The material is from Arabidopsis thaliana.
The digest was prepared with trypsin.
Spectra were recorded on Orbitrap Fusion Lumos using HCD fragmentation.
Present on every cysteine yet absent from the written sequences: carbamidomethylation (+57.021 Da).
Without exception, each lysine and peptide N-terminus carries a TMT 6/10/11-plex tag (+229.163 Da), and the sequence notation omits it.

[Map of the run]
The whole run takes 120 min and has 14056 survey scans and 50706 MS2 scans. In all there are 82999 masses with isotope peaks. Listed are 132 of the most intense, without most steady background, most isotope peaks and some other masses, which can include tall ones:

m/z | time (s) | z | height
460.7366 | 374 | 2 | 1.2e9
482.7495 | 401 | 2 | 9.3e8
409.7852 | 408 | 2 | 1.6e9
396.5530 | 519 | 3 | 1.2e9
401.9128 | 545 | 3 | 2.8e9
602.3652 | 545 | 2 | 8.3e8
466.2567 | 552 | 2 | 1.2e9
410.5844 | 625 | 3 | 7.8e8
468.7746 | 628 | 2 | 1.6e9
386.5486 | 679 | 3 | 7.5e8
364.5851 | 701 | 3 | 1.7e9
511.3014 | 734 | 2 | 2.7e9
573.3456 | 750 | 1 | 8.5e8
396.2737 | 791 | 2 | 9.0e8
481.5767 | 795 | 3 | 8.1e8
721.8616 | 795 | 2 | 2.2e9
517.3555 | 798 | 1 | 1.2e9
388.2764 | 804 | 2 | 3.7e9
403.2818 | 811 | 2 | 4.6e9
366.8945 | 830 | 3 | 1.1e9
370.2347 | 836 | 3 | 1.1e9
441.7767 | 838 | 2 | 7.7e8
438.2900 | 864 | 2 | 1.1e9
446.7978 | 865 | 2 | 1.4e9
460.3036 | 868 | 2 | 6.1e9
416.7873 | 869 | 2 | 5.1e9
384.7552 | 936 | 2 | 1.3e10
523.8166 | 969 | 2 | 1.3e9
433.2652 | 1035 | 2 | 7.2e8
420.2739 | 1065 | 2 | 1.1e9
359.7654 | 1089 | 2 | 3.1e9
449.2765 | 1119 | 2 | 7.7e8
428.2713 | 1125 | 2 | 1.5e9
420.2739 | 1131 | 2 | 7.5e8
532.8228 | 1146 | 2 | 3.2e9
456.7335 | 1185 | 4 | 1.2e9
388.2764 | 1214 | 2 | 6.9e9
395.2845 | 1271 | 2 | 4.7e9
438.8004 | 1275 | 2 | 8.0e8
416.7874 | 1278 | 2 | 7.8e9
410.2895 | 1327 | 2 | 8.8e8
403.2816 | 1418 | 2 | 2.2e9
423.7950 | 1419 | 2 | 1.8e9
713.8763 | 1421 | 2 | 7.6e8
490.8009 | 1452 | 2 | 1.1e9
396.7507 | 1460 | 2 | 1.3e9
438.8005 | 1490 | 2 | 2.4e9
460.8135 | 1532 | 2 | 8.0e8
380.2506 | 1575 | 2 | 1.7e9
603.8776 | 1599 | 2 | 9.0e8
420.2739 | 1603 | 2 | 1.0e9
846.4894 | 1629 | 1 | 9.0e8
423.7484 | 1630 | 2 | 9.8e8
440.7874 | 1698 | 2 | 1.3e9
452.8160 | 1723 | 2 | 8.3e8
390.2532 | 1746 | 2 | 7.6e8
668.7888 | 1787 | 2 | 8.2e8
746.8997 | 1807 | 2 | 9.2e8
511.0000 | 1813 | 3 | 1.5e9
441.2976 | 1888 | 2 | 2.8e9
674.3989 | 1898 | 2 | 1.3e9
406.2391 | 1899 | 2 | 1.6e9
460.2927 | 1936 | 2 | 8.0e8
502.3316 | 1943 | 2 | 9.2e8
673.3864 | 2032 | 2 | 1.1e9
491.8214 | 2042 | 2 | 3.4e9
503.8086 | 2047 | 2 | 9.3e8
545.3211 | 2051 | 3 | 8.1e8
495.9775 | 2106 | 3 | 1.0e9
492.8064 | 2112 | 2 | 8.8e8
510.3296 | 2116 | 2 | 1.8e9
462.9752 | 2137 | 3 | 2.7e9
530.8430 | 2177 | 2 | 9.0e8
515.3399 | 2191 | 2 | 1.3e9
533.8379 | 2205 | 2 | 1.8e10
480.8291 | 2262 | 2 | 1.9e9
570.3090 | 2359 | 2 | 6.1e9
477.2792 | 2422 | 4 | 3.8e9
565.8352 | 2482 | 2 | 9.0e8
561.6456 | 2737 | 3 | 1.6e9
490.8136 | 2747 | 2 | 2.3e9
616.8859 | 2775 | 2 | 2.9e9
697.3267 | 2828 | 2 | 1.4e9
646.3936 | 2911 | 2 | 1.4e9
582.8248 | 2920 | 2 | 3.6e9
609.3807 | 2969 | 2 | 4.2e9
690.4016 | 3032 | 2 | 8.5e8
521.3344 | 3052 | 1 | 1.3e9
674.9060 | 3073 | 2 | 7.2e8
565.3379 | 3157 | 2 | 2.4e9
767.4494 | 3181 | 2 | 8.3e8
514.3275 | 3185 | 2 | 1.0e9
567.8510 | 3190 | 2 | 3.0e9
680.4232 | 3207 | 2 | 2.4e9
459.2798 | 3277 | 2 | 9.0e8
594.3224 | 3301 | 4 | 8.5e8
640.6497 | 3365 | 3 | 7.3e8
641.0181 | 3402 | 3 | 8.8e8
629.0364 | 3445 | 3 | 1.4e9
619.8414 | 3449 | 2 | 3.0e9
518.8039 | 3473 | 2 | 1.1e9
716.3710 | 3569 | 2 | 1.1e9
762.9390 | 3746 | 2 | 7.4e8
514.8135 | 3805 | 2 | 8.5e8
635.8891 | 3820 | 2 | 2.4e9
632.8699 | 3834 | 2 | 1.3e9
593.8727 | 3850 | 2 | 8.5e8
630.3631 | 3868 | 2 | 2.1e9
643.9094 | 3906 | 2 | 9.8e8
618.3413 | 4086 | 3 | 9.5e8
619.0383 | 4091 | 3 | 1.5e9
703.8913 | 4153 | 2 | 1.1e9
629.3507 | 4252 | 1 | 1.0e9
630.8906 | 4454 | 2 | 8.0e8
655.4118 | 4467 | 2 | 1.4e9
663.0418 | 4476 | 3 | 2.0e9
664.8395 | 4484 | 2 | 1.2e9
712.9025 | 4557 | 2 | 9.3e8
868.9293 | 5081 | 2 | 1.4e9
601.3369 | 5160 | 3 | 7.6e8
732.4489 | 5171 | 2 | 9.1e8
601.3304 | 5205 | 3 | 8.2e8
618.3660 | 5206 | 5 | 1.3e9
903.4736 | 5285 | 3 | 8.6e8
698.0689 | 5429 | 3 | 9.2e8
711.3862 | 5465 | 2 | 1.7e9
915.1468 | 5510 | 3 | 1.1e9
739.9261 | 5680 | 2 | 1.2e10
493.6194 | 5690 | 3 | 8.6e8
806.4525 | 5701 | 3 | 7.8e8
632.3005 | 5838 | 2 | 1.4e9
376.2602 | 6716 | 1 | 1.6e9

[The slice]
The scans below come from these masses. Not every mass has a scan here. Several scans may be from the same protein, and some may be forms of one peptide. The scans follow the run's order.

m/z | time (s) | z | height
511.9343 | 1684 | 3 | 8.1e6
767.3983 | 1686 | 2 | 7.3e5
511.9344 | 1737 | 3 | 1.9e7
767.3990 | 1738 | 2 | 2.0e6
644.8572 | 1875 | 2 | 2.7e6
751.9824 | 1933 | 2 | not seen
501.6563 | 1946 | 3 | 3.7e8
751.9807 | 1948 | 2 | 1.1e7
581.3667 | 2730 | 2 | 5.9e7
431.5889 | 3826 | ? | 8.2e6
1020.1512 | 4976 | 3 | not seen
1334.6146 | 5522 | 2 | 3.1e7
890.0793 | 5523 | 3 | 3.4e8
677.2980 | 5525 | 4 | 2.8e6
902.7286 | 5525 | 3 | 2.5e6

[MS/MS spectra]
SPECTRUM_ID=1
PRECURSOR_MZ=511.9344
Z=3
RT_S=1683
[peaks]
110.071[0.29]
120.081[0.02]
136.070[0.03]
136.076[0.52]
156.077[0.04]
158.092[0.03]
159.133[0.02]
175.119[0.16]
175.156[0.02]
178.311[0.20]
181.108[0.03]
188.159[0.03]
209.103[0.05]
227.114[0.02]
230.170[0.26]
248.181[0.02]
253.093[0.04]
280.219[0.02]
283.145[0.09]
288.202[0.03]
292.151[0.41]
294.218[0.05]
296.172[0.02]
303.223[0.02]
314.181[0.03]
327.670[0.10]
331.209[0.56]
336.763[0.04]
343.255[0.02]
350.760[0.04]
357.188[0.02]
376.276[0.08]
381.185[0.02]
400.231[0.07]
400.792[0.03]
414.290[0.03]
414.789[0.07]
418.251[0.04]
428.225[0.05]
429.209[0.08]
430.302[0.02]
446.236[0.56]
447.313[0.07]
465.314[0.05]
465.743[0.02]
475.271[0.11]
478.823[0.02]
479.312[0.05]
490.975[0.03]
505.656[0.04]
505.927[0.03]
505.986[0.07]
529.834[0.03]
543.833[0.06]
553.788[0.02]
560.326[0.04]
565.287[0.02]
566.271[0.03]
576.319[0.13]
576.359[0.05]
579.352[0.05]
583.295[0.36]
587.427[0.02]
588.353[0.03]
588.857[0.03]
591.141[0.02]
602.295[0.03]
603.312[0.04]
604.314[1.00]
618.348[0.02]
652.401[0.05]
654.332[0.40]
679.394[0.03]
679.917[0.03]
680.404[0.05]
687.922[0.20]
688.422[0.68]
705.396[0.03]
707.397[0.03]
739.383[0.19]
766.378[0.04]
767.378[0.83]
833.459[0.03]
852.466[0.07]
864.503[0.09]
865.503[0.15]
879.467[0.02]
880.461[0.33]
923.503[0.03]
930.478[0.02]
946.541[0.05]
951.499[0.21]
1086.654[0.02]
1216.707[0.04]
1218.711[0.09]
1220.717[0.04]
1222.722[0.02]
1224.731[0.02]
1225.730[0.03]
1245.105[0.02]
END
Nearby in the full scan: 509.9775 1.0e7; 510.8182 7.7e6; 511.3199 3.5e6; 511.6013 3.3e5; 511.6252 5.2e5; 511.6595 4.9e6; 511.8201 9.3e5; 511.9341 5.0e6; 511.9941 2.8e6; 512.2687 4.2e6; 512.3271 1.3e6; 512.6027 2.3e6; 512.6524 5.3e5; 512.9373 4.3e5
Interpreted peaks: y(1)+ = 175.119; y(3)+ = 331.209; y(4)+ = 446.236; y(5)+ = 583.295; y(5)++ = 292.151; y(6)+ = 654.332; y(6)++ = 327.670; y(8)+ = 930.478; y(8)++ = 465.743; b(2)+ = 418.251; b(3)+ = 475.271; b(4)+ = 604.314; b(5)+ = 767.378; b(6)+ = 880.461; b(7)+ = 951.499; b(9)++ = 602.295; y(1)-NH3+ = 158.092; y(3)-NH3+ = 314.181; y(4)-H2O+ = 428.225; y(4)-NH3+ = 429.209; y(5)-NH3+ = 566.271; a(1)+ = 303.223; a(4)+ = 576.319; a(5)+ = 739.383; a(6)+ = 852.466; a(7)+ = 923.503; parent-H2O+++ = 505.927; internal AH-CO = 181.108; internal AH = 209.103; internal HN(+0.98) = 253.093; imm H = 110.071; imm Y = 136.076; intact tag = 230.170
Rank 1: TSGEYLAHN(+0.98)GVR
Certainty: secure, 99%

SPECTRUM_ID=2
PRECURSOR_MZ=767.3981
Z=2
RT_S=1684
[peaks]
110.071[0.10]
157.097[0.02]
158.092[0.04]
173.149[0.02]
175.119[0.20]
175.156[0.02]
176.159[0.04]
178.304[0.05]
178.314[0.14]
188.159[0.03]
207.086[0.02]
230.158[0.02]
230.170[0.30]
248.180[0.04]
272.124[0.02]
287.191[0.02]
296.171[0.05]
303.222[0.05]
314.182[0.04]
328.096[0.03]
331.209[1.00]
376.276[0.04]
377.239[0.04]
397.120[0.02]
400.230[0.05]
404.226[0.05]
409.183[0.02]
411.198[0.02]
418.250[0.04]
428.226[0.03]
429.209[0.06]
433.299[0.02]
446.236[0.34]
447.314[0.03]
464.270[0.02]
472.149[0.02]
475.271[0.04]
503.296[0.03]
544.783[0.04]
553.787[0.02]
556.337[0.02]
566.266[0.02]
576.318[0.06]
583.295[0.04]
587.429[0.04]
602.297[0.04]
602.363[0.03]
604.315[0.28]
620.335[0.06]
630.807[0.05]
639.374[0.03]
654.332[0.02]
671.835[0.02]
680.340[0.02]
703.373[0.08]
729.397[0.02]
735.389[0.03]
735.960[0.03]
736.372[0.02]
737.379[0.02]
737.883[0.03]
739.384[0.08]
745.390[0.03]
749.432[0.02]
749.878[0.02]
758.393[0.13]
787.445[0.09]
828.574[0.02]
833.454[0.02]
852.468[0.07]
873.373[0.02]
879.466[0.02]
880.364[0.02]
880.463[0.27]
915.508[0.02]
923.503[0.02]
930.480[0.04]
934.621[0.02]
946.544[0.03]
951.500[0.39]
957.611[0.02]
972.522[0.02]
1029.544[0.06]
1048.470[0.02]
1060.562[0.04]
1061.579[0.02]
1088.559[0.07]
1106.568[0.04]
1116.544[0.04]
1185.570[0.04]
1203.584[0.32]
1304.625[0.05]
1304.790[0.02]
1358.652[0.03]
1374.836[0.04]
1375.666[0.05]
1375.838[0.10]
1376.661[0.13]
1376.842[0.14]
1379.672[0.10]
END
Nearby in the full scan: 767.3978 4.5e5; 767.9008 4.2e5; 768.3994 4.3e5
The same neutral mass as scan 1, at another charge and at about the same time. Recurring here: that scan's b(7)+, b(9)++, y(1)+, y(3)+, y(4)+, y(5)+, y(6)+ and y(8)+.
Interpreted peaks: y(1)+ = 175.119; y(3)+ = 331.209; y(4)+ = 446.236; y(5)+ = 583.295; y(6)+ = 654.332; y(8)+ = 930.480; y(10)+ = 1116.544; b(2)+ = 418.250; b(3)+ = 475.271; b(4)+ = 604.315; b(6)+ = 880.463; b(7)+ = 951.500; b(8)+ = 1088.559; b(8)++ = 544.783; b(9)+ = 1203.584; b(9)++ = 602.297; b(10)++ = 630.807; b(11)++ = 680.340; y(1)-NH3+ = 158.092; y(3)-NH3+ = 314.182; y(4)-H2O+ = 428.226; y(4)-NH3+ = 429.209; y(5)-NH3+ = 566.266; b(9)-H2O+ = 1185.570; a(1)+ = 303.222; a(4)+ = 576.318; a(6)+ = 852.468; a(7)+ = 923.503; a(8)+ = 1060.562; parent-H2O++ = 758.393; internal GV = 157.097; internal N(+0.98)GV = 272.124; internal HN(+0.98)GV = 409.183; imm H = 110.071; intact tag = 230.170
Rank 1: TSGEYLAHN(+0.98)GVR
Certainty: secure, 99%

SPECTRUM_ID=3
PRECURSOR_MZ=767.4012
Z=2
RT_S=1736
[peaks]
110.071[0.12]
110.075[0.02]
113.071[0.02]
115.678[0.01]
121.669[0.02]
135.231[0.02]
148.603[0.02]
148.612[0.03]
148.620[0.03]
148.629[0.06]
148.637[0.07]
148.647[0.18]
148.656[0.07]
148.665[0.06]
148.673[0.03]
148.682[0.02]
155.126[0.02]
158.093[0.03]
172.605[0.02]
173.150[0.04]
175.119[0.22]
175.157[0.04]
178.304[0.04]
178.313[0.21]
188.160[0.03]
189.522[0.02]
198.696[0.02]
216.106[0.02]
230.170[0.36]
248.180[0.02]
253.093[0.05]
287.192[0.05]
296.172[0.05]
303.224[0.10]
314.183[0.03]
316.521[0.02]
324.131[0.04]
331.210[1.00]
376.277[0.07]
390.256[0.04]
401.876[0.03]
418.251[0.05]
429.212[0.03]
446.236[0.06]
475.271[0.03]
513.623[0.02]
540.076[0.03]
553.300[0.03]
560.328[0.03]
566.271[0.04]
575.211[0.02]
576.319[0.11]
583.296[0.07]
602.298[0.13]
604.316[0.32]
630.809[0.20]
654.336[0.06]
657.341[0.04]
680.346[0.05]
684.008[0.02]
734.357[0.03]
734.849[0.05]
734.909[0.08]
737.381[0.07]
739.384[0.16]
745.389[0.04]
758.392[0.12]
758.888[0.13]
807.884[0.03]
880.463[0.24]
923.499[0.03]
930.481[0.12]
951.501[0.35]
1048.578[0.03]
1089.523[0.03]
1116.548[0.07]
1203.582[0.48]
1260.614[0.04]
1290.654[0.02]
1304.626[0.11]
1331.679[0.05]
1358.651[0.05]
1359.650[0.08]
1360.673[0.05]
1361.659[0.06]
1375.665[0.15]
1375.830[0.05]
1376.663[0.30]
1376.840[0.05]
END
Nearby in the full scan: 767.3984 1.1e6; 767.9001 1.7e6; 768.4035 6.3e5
Same precursor as scan 2. Recurring here: scan 2's b(11)++, y(1)+, y(3)+, y(4)+, y(5)+, y(6)+, y(8)+ and y(10)+.
Interpreted peaks: y(1)+ = 175.119; y(3)+ = 331.210; y(4)+ = 446.236; y(5)+ = 583.296; y(6)+ = 654.336; y(8)+ = 930.481; y(10)+ = 1116.548; b(2)+ = 418.251; b(3)+ = 475.271; b(4)+ = 604.316; b(6)+ = 880.463; b(7)+ = 951.501; b(9)+ = 1203.582; b(9)++ = 602.298; b(10)+ = 1260.614; b(10)++ = 630.809; b(11)++ = 680.346; y(1)-NH3+ = 158.093; y(3)-NH3+ = 314.183; y(4)-NH3+ = 429.212; y(5)-NH3+ = 566.271; a(1)+ = 303.224; a(2)+ = 390.256; a(4)+ = 576.319; parent-H2O++ = 758.392; parent-NH3++ = 758.888; internal HN(+0.98) = 253.093; internal AHN(+0.98) = 324.131; imm H = 110.071; intact tag = 230.170
Rank 1: TSGEYLAHN(+0.98)GVR
Certainty: secure, 99%

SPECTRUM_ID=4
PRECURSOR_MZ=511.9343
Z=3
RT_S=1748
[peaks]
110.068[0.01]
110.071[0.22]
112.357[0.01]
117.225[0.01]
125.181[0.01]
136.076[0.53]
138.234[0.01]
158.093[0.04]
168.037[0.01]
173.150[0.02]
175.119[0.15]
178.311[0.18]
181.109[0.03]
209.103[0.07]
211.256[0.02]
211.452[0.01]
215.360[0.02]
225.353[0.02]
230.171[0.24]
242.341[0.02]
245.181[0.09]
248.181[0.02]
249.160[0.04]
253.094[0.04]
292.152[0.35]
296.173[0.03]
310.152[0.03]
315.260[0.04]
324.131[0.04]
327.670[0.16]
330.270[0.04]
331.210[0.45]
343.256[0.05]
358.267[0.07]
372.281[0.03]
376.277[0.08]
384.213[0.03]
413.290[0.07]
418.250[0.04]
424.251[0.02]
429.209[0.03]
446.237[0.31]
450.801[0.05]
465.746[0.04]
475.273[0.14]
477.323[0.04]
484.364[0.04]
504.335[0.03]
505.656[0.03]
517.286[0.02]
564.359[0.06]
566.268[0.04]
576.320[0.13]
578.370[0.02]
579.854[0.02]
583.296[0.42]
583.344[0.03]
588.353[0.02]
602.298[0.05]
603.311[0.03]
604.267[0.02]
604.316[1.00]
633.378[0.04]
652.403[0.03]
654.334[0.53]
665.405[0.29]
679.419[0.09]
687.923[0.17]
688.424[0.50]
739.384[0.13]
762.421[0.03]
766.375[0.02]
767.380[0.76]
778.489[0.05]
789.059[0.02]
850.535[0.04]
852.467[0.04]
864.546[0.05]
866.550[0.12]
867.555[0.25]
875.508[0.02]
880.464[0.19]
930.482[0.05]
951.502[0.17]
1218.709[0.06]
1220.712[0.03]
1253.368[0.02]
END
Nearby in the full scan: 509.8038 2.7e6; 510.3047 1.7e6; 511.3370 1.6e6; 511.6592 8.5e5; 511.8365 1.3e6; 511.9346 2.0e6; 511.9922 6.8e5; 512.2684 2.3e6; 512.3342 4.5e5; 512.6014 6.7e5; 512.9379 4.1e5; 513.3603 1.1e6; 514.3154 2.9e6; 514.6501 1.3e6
The same precursor as scan 1. Shared peaks include scan 1's y(3)+, y(4)+, y(5)+, y(5)++, y(6)+, y(6)++, y(8)+ and y(8)++.
Interpreted peaks: y(1)+ = 175.119; y(3)+ = 331.210; y(4)+ = 446.237; y(5)+ = 583.296; y(5)++ = 292.152; y(6)+ = 654.334; y(6)++ = 327.670; y(7)++ = 384.213; y(8)+ = 930.482; y(8)++ = 465.746; b(2)+ = 418.250; b(3)+ = 475.273; b(4)+ = 604.316; b(5)+ = 767.380; b(6)+ = 880.464; b(7)+ = 951.502; b(9)++ = 602.298; y(1)-NH3+ = 158.093; y(4)-NH3+ = 429.209; y(5)-NH3+ = 566.268; a(4)+ = 576.320; a(5)+ = 739.384; a(6)+ = 852.467; internal AH-CO = 181.109; internal AH = 209.103; internal HN(+0.98) = 253.094; internal AHN(+0.98) = 324.131; imm H = 110.071; imm Y = 136.076; intact tag = 230.171
Rank 1: TSGEYLAHN(+0.98)GVR
Certainty: secure, 99%

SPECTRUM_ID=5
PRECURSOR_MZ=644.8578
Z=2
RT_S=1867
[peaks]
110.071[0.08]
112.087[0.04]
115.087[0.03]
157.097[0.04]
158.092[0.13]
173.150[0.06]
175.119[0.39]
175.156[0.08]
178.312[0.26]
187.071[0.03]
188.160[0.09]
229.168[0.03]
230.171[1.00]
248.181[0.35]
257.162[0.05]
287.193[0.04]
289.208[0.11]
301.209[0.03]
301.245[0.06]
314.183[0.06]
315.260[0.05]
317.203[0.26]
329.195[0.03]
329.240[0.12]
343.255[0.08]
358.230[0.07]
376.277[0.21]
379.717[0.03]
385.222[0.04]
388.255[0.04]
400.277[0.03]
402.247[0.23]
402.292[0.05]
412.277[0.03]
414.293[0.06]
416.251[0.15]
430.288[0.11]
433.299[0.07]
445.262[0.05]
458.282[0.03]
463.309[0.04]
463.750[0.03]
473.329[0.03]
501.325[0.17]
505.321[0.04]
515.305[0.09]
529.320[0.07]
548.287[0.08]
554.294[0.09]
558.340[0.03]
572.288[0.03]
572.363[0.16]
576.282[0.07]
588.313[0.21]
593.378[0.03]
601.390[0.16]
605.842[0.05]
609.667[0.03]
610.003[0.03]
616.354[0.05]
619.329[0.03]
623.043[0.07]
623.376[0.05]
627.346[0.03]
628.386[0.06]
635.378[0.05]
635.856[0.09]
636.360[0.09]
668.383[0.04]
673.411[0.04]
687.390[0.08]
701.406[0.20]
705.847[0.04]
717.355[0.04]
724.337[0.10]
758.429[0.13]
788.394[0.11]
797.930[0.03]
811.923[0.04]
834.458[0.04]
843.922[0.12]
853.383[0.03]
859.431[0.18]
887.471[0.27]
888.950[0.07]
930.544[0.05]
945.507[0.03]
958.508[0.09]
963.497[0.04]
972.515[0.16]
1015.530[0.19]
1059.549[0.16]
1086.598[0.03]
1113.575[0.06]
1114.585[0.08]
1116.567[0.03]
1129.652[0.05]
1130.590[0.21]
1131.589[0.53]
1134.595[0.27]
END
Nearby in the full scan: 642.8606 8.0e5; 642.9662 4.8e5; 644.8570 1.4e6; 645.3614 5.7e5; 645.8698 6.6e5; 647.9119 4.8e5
Interpreted peaks: y(1)+ = 175.119; y(4)+ = 402.247; y(6)+ = 588.313; y(7)+ = 717.355; y(8)+ = 788.394; y(9)+ = 859.431; y(10)+ = 972.515; b(1)+ = 317.203; b(2)+ = 430.288; b(3)+ = 501.325; b(4)+ = 572.363; b(5)+ = 701.406; b(6)+ = 758.429; b(7)+ = 887.471; b(8)+ = 958.508; b(9)+ = 1015.530; y(1)-NH3+ = 158.092; y(2)-NH3+ = 257.162; y(3)-NH3+ = 314.183; y(4)-NH3+ = 385.222; b(2)-H2O+ = 412.277; a(1)+ = 289.208; a(2)+ = 402.292; a(3)+ = 473.329; a(5)+ = 673.411; parent-H2O++ = 635.856; imm R-NH3 = 112.087; intact tag = 230.171; parent-H2O++ iso1 = 636.360
Rank 1: SLAAEGEAGVR
Certainty: secure, 99%

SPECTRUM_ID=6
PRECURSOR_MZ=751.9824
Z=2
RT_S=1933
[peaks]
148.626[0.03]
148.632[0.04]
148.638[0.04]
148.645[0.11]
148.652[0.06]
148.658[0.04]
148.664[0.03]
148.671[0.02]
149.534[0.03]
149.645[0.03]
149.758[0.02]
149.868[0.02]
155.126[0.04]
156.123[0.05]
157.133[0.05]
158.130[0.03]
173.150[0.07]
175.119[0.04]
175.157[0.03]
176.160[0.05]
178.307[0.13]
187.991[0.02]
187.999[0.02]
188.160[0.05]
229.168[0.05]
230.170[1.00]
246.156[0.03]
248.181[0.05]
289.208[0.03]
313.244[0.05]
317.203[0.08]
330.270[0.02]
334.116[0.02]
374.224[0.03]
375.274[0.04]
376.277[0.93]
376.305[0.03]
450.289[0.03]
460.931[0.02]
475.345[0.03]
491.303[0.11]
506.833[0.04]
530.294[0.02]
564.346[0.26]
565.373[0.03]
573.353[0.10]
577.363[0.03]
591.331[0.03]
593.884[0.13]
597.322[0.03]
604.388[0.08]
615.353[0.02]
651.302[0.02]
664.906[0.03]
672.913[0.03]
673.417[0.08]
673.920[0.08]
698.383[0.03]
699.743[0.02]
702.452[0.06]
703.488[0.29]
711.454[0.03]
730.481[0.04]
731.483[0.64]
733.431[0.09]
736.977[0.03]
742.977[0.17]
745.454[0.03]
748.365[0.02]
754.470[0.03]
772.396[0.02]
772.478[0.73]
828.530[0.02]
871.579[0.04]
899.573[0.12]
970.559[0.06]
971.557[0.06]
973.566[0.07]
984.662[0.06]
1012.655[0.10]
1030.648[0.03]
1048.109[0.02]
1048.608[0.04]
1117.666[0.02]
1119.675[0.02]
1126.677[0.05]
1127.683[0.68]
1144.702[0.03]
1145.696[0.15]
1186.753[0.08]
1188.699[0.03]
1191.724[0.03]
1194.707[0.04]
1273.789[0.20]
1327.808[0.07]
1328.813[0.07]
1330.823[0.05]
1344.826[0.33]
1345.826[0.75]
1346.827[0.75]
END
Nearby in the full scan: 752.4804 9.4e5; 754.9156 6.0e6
Interpreted peaks: y(1)+ = 376.277; y(2)+ = 491.303; y(3)+ = 604.388; y(5)+ = 772.478; y(6)++ = 565.373; y(7)+ = 1186.753; y(7)++ = 593.884; b(1)+ = 317.203; b(2)+ = 374.224; b(3)+ = 731.483; b(4)+ = 828.530; b(5)+ = 899.573; b(5)++ = 450.289; b(6)+ = 1012.655; b(6)++ = 506.833; b(7)+ = 1127.683; b(7)++ = 564.346; y(5)-H2O+ = 754.470; a(1)+ = 289.208; a(3)+ = 703.488; a(5)+ = 871.579; a(6)+ = 984.662; parent-H2O++ = 742.977; intact tag = 230.170
Rank 1: SGKPALDK
Certainty: secure, 99%

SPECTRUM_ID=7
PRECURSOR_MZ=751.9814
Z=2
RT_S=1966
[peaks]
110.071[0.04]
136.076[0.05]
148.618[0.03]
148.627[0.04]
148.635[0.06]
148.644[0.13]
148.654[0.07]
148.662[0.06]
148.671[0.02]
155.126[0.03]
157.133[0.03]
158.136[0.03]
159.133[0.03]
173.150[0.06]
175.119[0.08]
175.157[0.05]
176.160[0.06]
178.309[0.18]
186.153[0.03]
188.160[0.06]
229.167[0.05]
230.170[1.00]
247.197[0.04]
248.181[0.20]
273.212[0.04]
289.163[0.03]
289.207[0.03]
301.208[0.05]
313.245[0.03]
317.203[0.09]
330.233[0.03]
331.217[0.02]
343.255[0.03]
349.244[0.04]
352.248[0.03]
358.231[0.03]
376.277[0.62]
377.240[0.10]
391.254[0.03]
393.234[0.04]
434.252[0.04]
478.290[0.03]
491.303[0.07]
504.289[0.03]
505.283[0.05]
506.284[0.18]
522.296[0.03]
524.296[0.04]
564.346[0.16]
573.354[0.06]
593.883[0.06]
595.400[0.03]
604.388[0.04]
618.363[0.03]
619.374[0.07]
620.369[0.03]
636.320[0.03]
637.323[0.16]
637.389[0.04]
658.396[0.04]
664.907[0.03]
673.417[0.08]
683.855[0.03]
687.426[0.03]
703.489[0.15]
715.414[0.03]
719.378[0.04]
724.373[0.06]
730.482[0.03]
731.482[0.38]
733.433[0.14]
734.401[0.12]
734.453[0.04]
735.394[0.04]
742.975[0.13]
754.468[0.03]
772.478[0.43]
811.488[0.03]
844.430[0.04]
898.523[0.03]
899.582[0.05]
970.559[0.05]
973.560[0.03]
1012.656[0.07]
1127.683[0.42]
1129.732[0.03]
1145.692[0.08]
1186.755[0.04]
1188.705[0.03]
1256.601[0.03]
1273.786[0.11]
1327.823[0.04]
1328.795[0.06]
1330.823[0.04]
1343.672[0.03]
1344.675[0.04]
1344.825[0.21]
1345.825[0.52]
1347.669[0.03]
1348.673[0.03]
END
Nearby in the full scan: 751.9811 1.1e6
The same precursor as scan 6. The peaks in common include scan 6's b(7)+, b(7)++, y(1)+, y(2)+, y(3)+, y(5)+, y(7)+ and y(7)++.
Interpreted peaks: y(1)+ = 376.277; y(2)+ = 491.303; y(3)+ = 604.388; y(5)+ = 772.478; y(6)+ = 1129.732; y(7)+ = 1186.755; y(7)++ = 593.883; b(1)+ = 317.203; b(3)+ = 731.482; b(6)+ = 1012.656; b(7)+ = 1127.683; b(7)++ = 564.346; y(4)-NH3+ = 658.396; y(5)-H2O+ = 754.468; a(1)+ = 289.207; a(3)+ = 703.489; parent-H2O++ = 742.975; intact tag = 230.170
Rank 1: SGKPALDK
Certainty: secure, 99%

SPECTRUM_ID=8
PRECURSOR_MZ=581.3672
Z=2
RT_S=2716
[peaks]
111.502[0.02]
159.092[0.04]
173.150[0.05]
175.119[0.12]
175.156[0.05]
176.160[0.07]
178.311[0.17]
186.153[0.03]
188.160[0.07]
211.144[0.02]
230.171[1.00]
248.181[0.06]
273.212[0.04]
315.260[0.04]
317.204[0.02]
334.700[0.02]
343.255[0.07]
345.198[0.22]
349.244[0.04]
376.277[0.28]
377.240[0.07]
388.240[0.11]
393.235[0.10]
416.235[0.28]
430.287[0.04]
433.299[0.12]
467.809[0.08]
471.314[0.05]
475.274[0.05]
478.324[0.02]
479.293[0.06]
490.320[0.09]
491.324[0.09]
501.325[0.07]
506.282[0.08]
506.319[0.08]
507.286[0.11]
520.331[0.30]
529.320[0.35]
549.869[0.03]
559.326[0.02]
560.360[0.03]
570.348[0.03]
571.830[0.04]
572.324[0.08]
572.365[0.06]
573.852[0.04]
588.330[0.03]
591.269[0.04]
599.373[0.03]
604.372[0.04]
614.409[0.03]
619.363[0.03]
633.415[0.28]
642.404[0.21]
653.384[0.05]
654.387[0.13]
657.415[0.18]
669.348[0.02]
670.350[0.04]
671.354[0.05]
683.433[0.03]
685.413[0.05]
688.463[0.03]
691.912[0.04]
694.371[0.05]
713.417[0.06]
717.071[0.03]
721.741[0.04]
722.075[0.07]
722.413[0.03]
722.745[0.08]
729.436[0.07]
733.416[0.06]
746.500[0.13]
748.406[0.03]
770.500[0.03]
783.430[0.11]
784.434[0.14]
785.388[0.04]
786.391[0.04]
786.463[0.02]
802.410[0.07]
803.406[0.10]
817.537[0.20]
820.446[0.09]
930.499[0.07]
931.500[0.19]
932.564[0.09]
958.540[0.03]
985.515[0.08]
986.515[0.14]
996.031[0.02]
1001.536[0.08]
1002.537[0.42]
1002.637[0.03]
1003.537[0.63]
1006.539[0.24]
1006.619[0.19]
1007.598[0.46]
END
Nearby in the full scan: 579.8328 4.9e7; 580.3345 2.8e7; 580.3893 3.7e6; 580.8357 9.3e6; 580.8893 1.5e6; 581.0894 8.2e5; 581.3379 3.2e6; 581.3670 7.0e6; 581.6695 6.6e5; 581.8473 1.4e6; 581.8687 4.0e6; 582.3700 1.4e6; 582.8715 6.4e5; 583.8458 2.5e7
Interpreted peaks: y(1)+ = 376.277; y(2)+ = 433.299; y(3)+ = 520.331; y(4)+ = 633.415; y(5)+ = 746.500; y(6)+ = 817.537; b(1)+ = 345.198; b(2)+ = 416.235; b(3)+ = 529.320; b(4)+ = 642.404; b(5)+ = 729.436; b(6)+ = 786.463; a(1)+ = 317.204; a(2)+ = 388.240; a(3)+ = 501.325; a(4)+ = 614.409; parent-H2O++ = 572.365; intact tag = 230.171
Rank 1: DAILSGK
Certainty: secure, 99%
Probably co-isolated: SASPIWDR, 2+, precursor 580.82. Ions: y(1)+ = 175.119; b(3)+ = 475.274; b(4)+ = 572.324; b(5)+ = 685.413; b(7)+ = 986.515

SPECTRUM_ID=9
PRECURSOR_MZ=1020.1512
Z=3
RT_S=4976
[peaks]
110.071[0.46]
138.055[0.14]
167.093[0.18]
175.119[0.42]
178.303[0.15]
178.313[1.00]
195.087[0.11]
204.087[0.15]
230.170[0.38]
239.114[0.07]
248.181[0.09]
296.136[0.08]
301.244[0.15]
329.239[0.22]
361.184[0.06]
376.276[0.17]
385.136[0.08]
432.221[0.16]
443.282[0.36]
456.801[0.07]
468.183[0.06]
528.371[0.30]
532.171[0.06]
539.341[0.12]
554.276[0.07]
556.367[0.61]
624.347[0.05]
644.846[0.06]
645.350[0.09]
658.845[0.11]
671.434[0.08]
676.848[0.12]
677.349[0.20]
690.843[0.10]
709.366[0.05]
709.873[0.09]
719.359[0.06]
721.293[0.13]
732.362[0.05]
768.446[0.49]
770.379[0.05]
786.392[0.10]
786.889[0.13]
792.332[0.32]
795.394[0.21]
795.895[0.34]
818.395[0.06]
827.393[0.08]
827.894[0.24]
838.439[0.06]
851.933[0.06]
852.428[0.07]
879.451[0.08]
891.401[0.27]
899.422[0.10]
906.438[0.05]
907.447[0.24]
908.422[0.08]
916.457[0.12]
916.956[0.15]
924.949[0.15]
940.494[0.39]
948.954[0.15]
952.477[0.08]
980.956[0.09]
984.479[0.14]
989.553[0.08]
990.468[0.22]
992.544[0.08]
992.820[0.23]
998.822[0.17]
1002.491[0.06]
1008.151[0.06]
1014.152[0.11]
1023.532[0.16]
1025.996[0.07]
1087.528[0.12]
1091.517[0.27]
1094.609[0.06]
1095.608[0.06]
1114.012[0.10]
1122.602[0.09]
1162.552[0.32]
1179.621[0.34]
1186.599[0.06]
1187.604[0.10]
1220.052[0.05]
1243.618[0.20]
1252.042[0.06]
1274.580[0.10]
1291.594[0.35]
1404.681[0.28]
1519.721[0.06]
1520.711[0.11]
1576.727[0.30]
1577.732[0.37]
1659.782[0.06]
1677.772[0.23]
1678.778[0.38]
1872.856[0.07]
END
Interpreted peaks: y(1)+ = 175.119; y(3)+ = 361.184; y(4)+ = 432.221; y(6)+ = 721.293; y(7)+ = 792.332; y(8)+ = 891.401; y(9)+ = 990.468; y(10)+ = 1091.517; y(11)+ = 1162.552; y(12)+ = 1291.594; y(13)+ = 1404.681; y(15)+ = 1576.727; y(16)+ = 1677.772; b(1)+ = 329.239; b(2)+ = 443.282; b(3)+ = 556.367; b(5)+ = 768.446; b(7)+ = 940.494; b(8)+ = 1087.528; b(9)+ = 1186.599; b(10)+ = 1243.618; b(11)++ = 690.843; b(14)++ = 827.393; y(12)-NH3+ = 1274.580; b(3)-NH3+ = 539.341; b(8)-CH4SO+ = 1023.532; b(9)-CH4SO+ = 1122.602; b(10)-CH4SO+ = 1179.621; b(12)-H2O++ = 732.362; a(1)+ = 301.244; a(3)+ = 528.371; parent-NH3+++ = 1014.152; internal GH-CO = 167.093; internal GH = 195.087; internal HT = 239.114; internal GHT = 296.136; internal PN(+0.98)GD = 385.136; internal PN(+0.98)GDM(+15.99) = 532.171; imm H = 110.071; intact tag = 230.170; b(14)++ iso1 = 827.894; b(9)+ iso1 = 1187.604; y(15)+ iso1 = 1577.732; y(16)+ iso1 = 1678.778
Rank 1: VNLPN(+0.98)GDM(+15.99)VGHTGDIEATVVACEAADR isolated at M+1
Certainty: probable, 90%

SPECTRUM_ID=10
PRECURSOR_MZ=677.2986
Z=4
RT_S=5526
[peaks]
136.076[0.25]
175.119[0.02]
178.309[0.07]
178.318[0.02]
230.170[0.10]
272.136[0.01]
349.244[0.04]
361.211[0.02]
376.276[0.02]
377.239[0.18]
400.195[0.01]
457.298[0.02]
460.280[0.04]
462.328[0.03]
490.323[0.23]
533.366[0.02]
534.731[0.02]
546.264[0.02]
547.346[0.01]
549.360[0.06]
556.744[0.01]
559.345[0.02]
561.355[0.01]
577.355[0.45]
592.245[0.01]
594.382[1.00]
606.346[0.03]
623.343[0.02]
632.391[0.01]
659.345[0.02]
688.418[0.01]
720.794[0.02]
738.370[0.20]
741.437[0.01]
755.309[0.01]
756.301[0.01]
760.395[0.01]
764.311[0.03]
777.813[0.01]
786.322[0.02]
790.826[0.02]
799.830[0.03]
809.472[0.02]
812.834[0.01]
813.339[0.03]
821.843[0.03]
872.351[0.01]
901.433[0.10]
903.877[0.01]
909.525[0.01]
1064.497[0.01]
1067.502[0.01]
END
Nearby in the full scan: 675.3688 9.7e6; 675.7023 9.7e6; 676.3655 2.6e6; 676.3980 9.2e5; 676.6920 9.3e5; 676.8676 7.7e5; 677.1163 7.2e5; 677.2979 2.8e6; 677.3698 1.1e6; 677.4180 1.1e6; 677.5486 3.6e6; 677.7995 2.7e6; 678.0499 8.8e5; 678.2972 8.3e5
Interpreted peaks: y(1)+ = 175.119; y(4)+ = 546.264; y(5)+ = 659.345; y(6)+ = 760.395; y(13)++ = 786.322; y(14)++ = 821.843; b(1)+ = 361.211; b(2)+ = 460.280; b(3)+ = 623.343; b(4)+ = 738.370; b(5)+ = 901.433; b(6)+ = 1064.497; y(2)-NH3+ = 272.136; y(3)-H2O+ = 400.195; y(13)-NH3++ = 777.813; y(14)-H2O++ = 812.834; imm Y = 136.076; intact tag = 230.170
Rank 1: MVYDYYASGAEDQWTLQENR, carrying a calcium ion in place of two protons (+37.947 Da) at an undetermined site
Certainty: probable, 90%

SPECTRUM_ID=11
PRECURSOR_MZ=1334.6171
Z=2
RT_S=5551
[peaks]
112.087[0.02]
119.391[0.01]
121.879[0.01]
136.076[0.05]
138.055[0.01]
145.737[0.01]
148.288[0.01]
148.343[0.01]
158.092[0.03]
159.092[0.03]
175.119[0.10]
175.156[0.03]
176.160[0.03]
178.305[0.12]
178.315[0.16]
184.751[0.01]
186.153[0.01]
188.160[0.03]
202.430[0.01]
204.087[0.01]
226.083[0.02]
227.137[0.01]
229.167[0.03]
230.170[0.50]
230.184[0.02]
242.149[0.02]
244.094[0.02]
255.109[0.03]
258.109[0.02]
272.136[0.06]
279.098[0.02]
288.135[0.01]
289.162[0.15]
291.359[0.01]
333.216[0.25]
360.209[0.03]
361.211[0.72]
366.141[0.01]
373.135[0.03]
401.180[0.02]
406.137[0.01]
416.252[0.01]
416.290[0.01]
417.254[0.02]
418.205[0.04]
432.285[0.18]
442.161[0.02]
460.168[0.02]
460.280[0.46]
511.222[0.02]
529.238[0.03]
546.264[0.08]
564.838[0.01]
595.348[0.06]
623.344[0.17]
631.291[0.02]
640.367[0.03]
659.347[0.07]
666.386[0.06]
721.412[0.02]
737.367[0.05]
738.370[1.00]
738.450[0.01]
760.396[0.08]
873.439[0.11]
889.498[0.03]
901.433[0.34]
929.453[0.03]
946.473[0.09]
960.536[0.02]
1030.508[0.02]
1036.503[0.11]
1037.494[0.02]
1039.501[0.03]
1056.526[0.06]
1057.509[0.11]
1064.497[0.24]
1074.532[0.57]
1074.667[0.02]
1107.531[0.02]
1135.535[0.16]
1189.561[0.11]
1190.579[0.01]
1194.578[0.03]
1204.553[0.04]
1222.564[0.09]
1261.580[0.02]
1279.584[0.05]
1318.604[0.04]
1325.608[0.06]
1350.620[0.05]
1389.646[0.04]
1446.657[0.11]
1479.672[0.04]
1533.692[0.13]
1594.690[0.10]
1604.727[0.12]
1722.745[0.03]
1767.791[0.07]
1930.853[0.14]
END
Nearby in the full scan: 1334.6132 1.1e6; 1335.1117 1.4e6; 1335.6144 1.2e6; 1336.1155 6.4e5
Compared with scan 10, the neutral mass is about 37.95 Da lighter. The peaks in common include scan 10's b(3)+, b(4)+, b(5)+, b(6)+, y(1)+, y(4)+, y(5)+ and y(6)+.
Interpreted peaks: y(1)+ = 175.119; y(2)+ = 289.162; y(3)+ = 418.205; y(4)+ = 546.264; y(5)+ = 659.347; y(6)+ = 760.396; y(7)+ = 946.473; y(8)+ = 1074.532; y(9)+ = 1189.561; y(10)+ = 1318.604; y(11)+ = 1389.646; y(12)+ = 1446.657; y(13)+ = 1533.692; y(14)+ = 1604.727; y(15)+ = 1767.791; y(16)+ = 1930.853; b(1)+ = 361.211; b(2)+ = 460.280; b(3)+ = 623.344; b(4)+ = 738.370; b(5)+ = 901.433; b(6)+ = 1064.497; b(7)+ = 1135.535; b(8)+ = 1222.564; b(9)+ = 1279.584; b(10)+ = 1350.620; b(11)+ = 1479.672; b(12)+ = 1594.690; b(13)+ = 1722.745; y(1)-NH3+ = 158.092; y(2)-NH3+ = 272.136; y(3)-NH3+ = 401.180; y(4)-NH3+ = 529.238; y(7)-NH3+ = 929.453; y(8)-H2O+ = 1056.526; y(8)-NH3+ = 1057.509; b(8)-H2O+ = 1204.553; b(9)-H2O+ = 1261.580; a(1)+ = 333.216; a(2)+ = 432.285; a(3)+ = 595.348; a(5)+ = 873.439; a(6)+ = 1036.503; a(7)+ = 1107.531; a(8)+ = 1194.578; parent-H2O++ = 1325.608; internal LQ = 242.149; internal DQ = 244.094; internal QE = 258.109; internal YD = 279.098; internal WT = 288.135; internal EDQ = 373.135; internal YDY = 442.161; imm R-NH3 = 112.087; imm Y = 136.076; imm W = 159.092; intact tag = 230.170
Rank 1: MVYDYYASGAEDQWTLQENR
Certainty: secure, 99%

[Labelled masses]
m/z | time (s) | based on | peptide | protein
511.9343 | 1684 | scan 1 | TSGEYLAHN(+0.98)GVR | PGM2
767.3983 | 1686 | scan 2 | TSGEYLAHN(+0.98)GVR | PGM2
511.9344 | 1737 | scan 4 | TSGEYLAHN(+0.98)GVR | PGM2
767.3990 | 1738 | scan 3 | TSGEYLAHN(+0.98)GVR | PGM2
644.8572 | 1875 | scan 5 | SLAAEGEAGVR | a variant or close relative of GLO2
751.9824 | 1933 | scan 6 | SGKPALDK | PGM2 (or a close relative)
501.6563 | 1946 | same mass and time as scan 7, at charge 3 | SGKPALDK | PGM2 (or a close relative)
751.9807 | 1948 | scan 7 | SGKPALDK | PGM2 (or a close relative)
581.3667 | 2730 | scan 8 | DAILSGK | PGM2 (or a close relative)
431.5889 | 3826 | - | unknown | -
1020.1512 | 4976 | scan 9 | VNLPN(+0.98)GDM(+15.99)VGHTGDIEATVVACEAADR isolated at M+1 | PGM2
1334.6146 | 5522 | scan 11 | MVYDYYASGAEDQWTLQENR | GLO2 (or a close relative)
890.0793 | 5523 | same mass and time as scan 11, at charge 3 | MVYDYYASGAEDQWTLQENR | GLO2 (or a close relative)
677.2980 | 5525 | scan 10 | MVYDYYASGAEDQWTLQENR with a calcium ion in place of two protons (+37.947 Da) (unlocalised) | GLO2 (or a close relative)
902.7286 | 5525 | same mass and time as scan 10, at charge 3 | MVYDYYASGAEDQWTLQENR and a calcium ion in place of two protons (+37.947 Da), position not fixed by the fragments | GLO2 (or a close relative)

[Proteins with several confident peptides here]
- Scans 1, 2, 3, 4, 6, 7, 8 and 9: 4 peptides of Probable 2,3-bisphosphoglycerate-independent phosphoglycerate mutase 2 (PGM2, Q9M9K1). These scans cover residues 342-353, 413-419, 425-451 and 485-492 of its 560 residues. 2 of the peptides could also come from a close relative.
- Scans 5, 10 and 11: 2 peptides of Glycolate oxidase 2 (GLO2, Q9LRS0) or of its close relatives.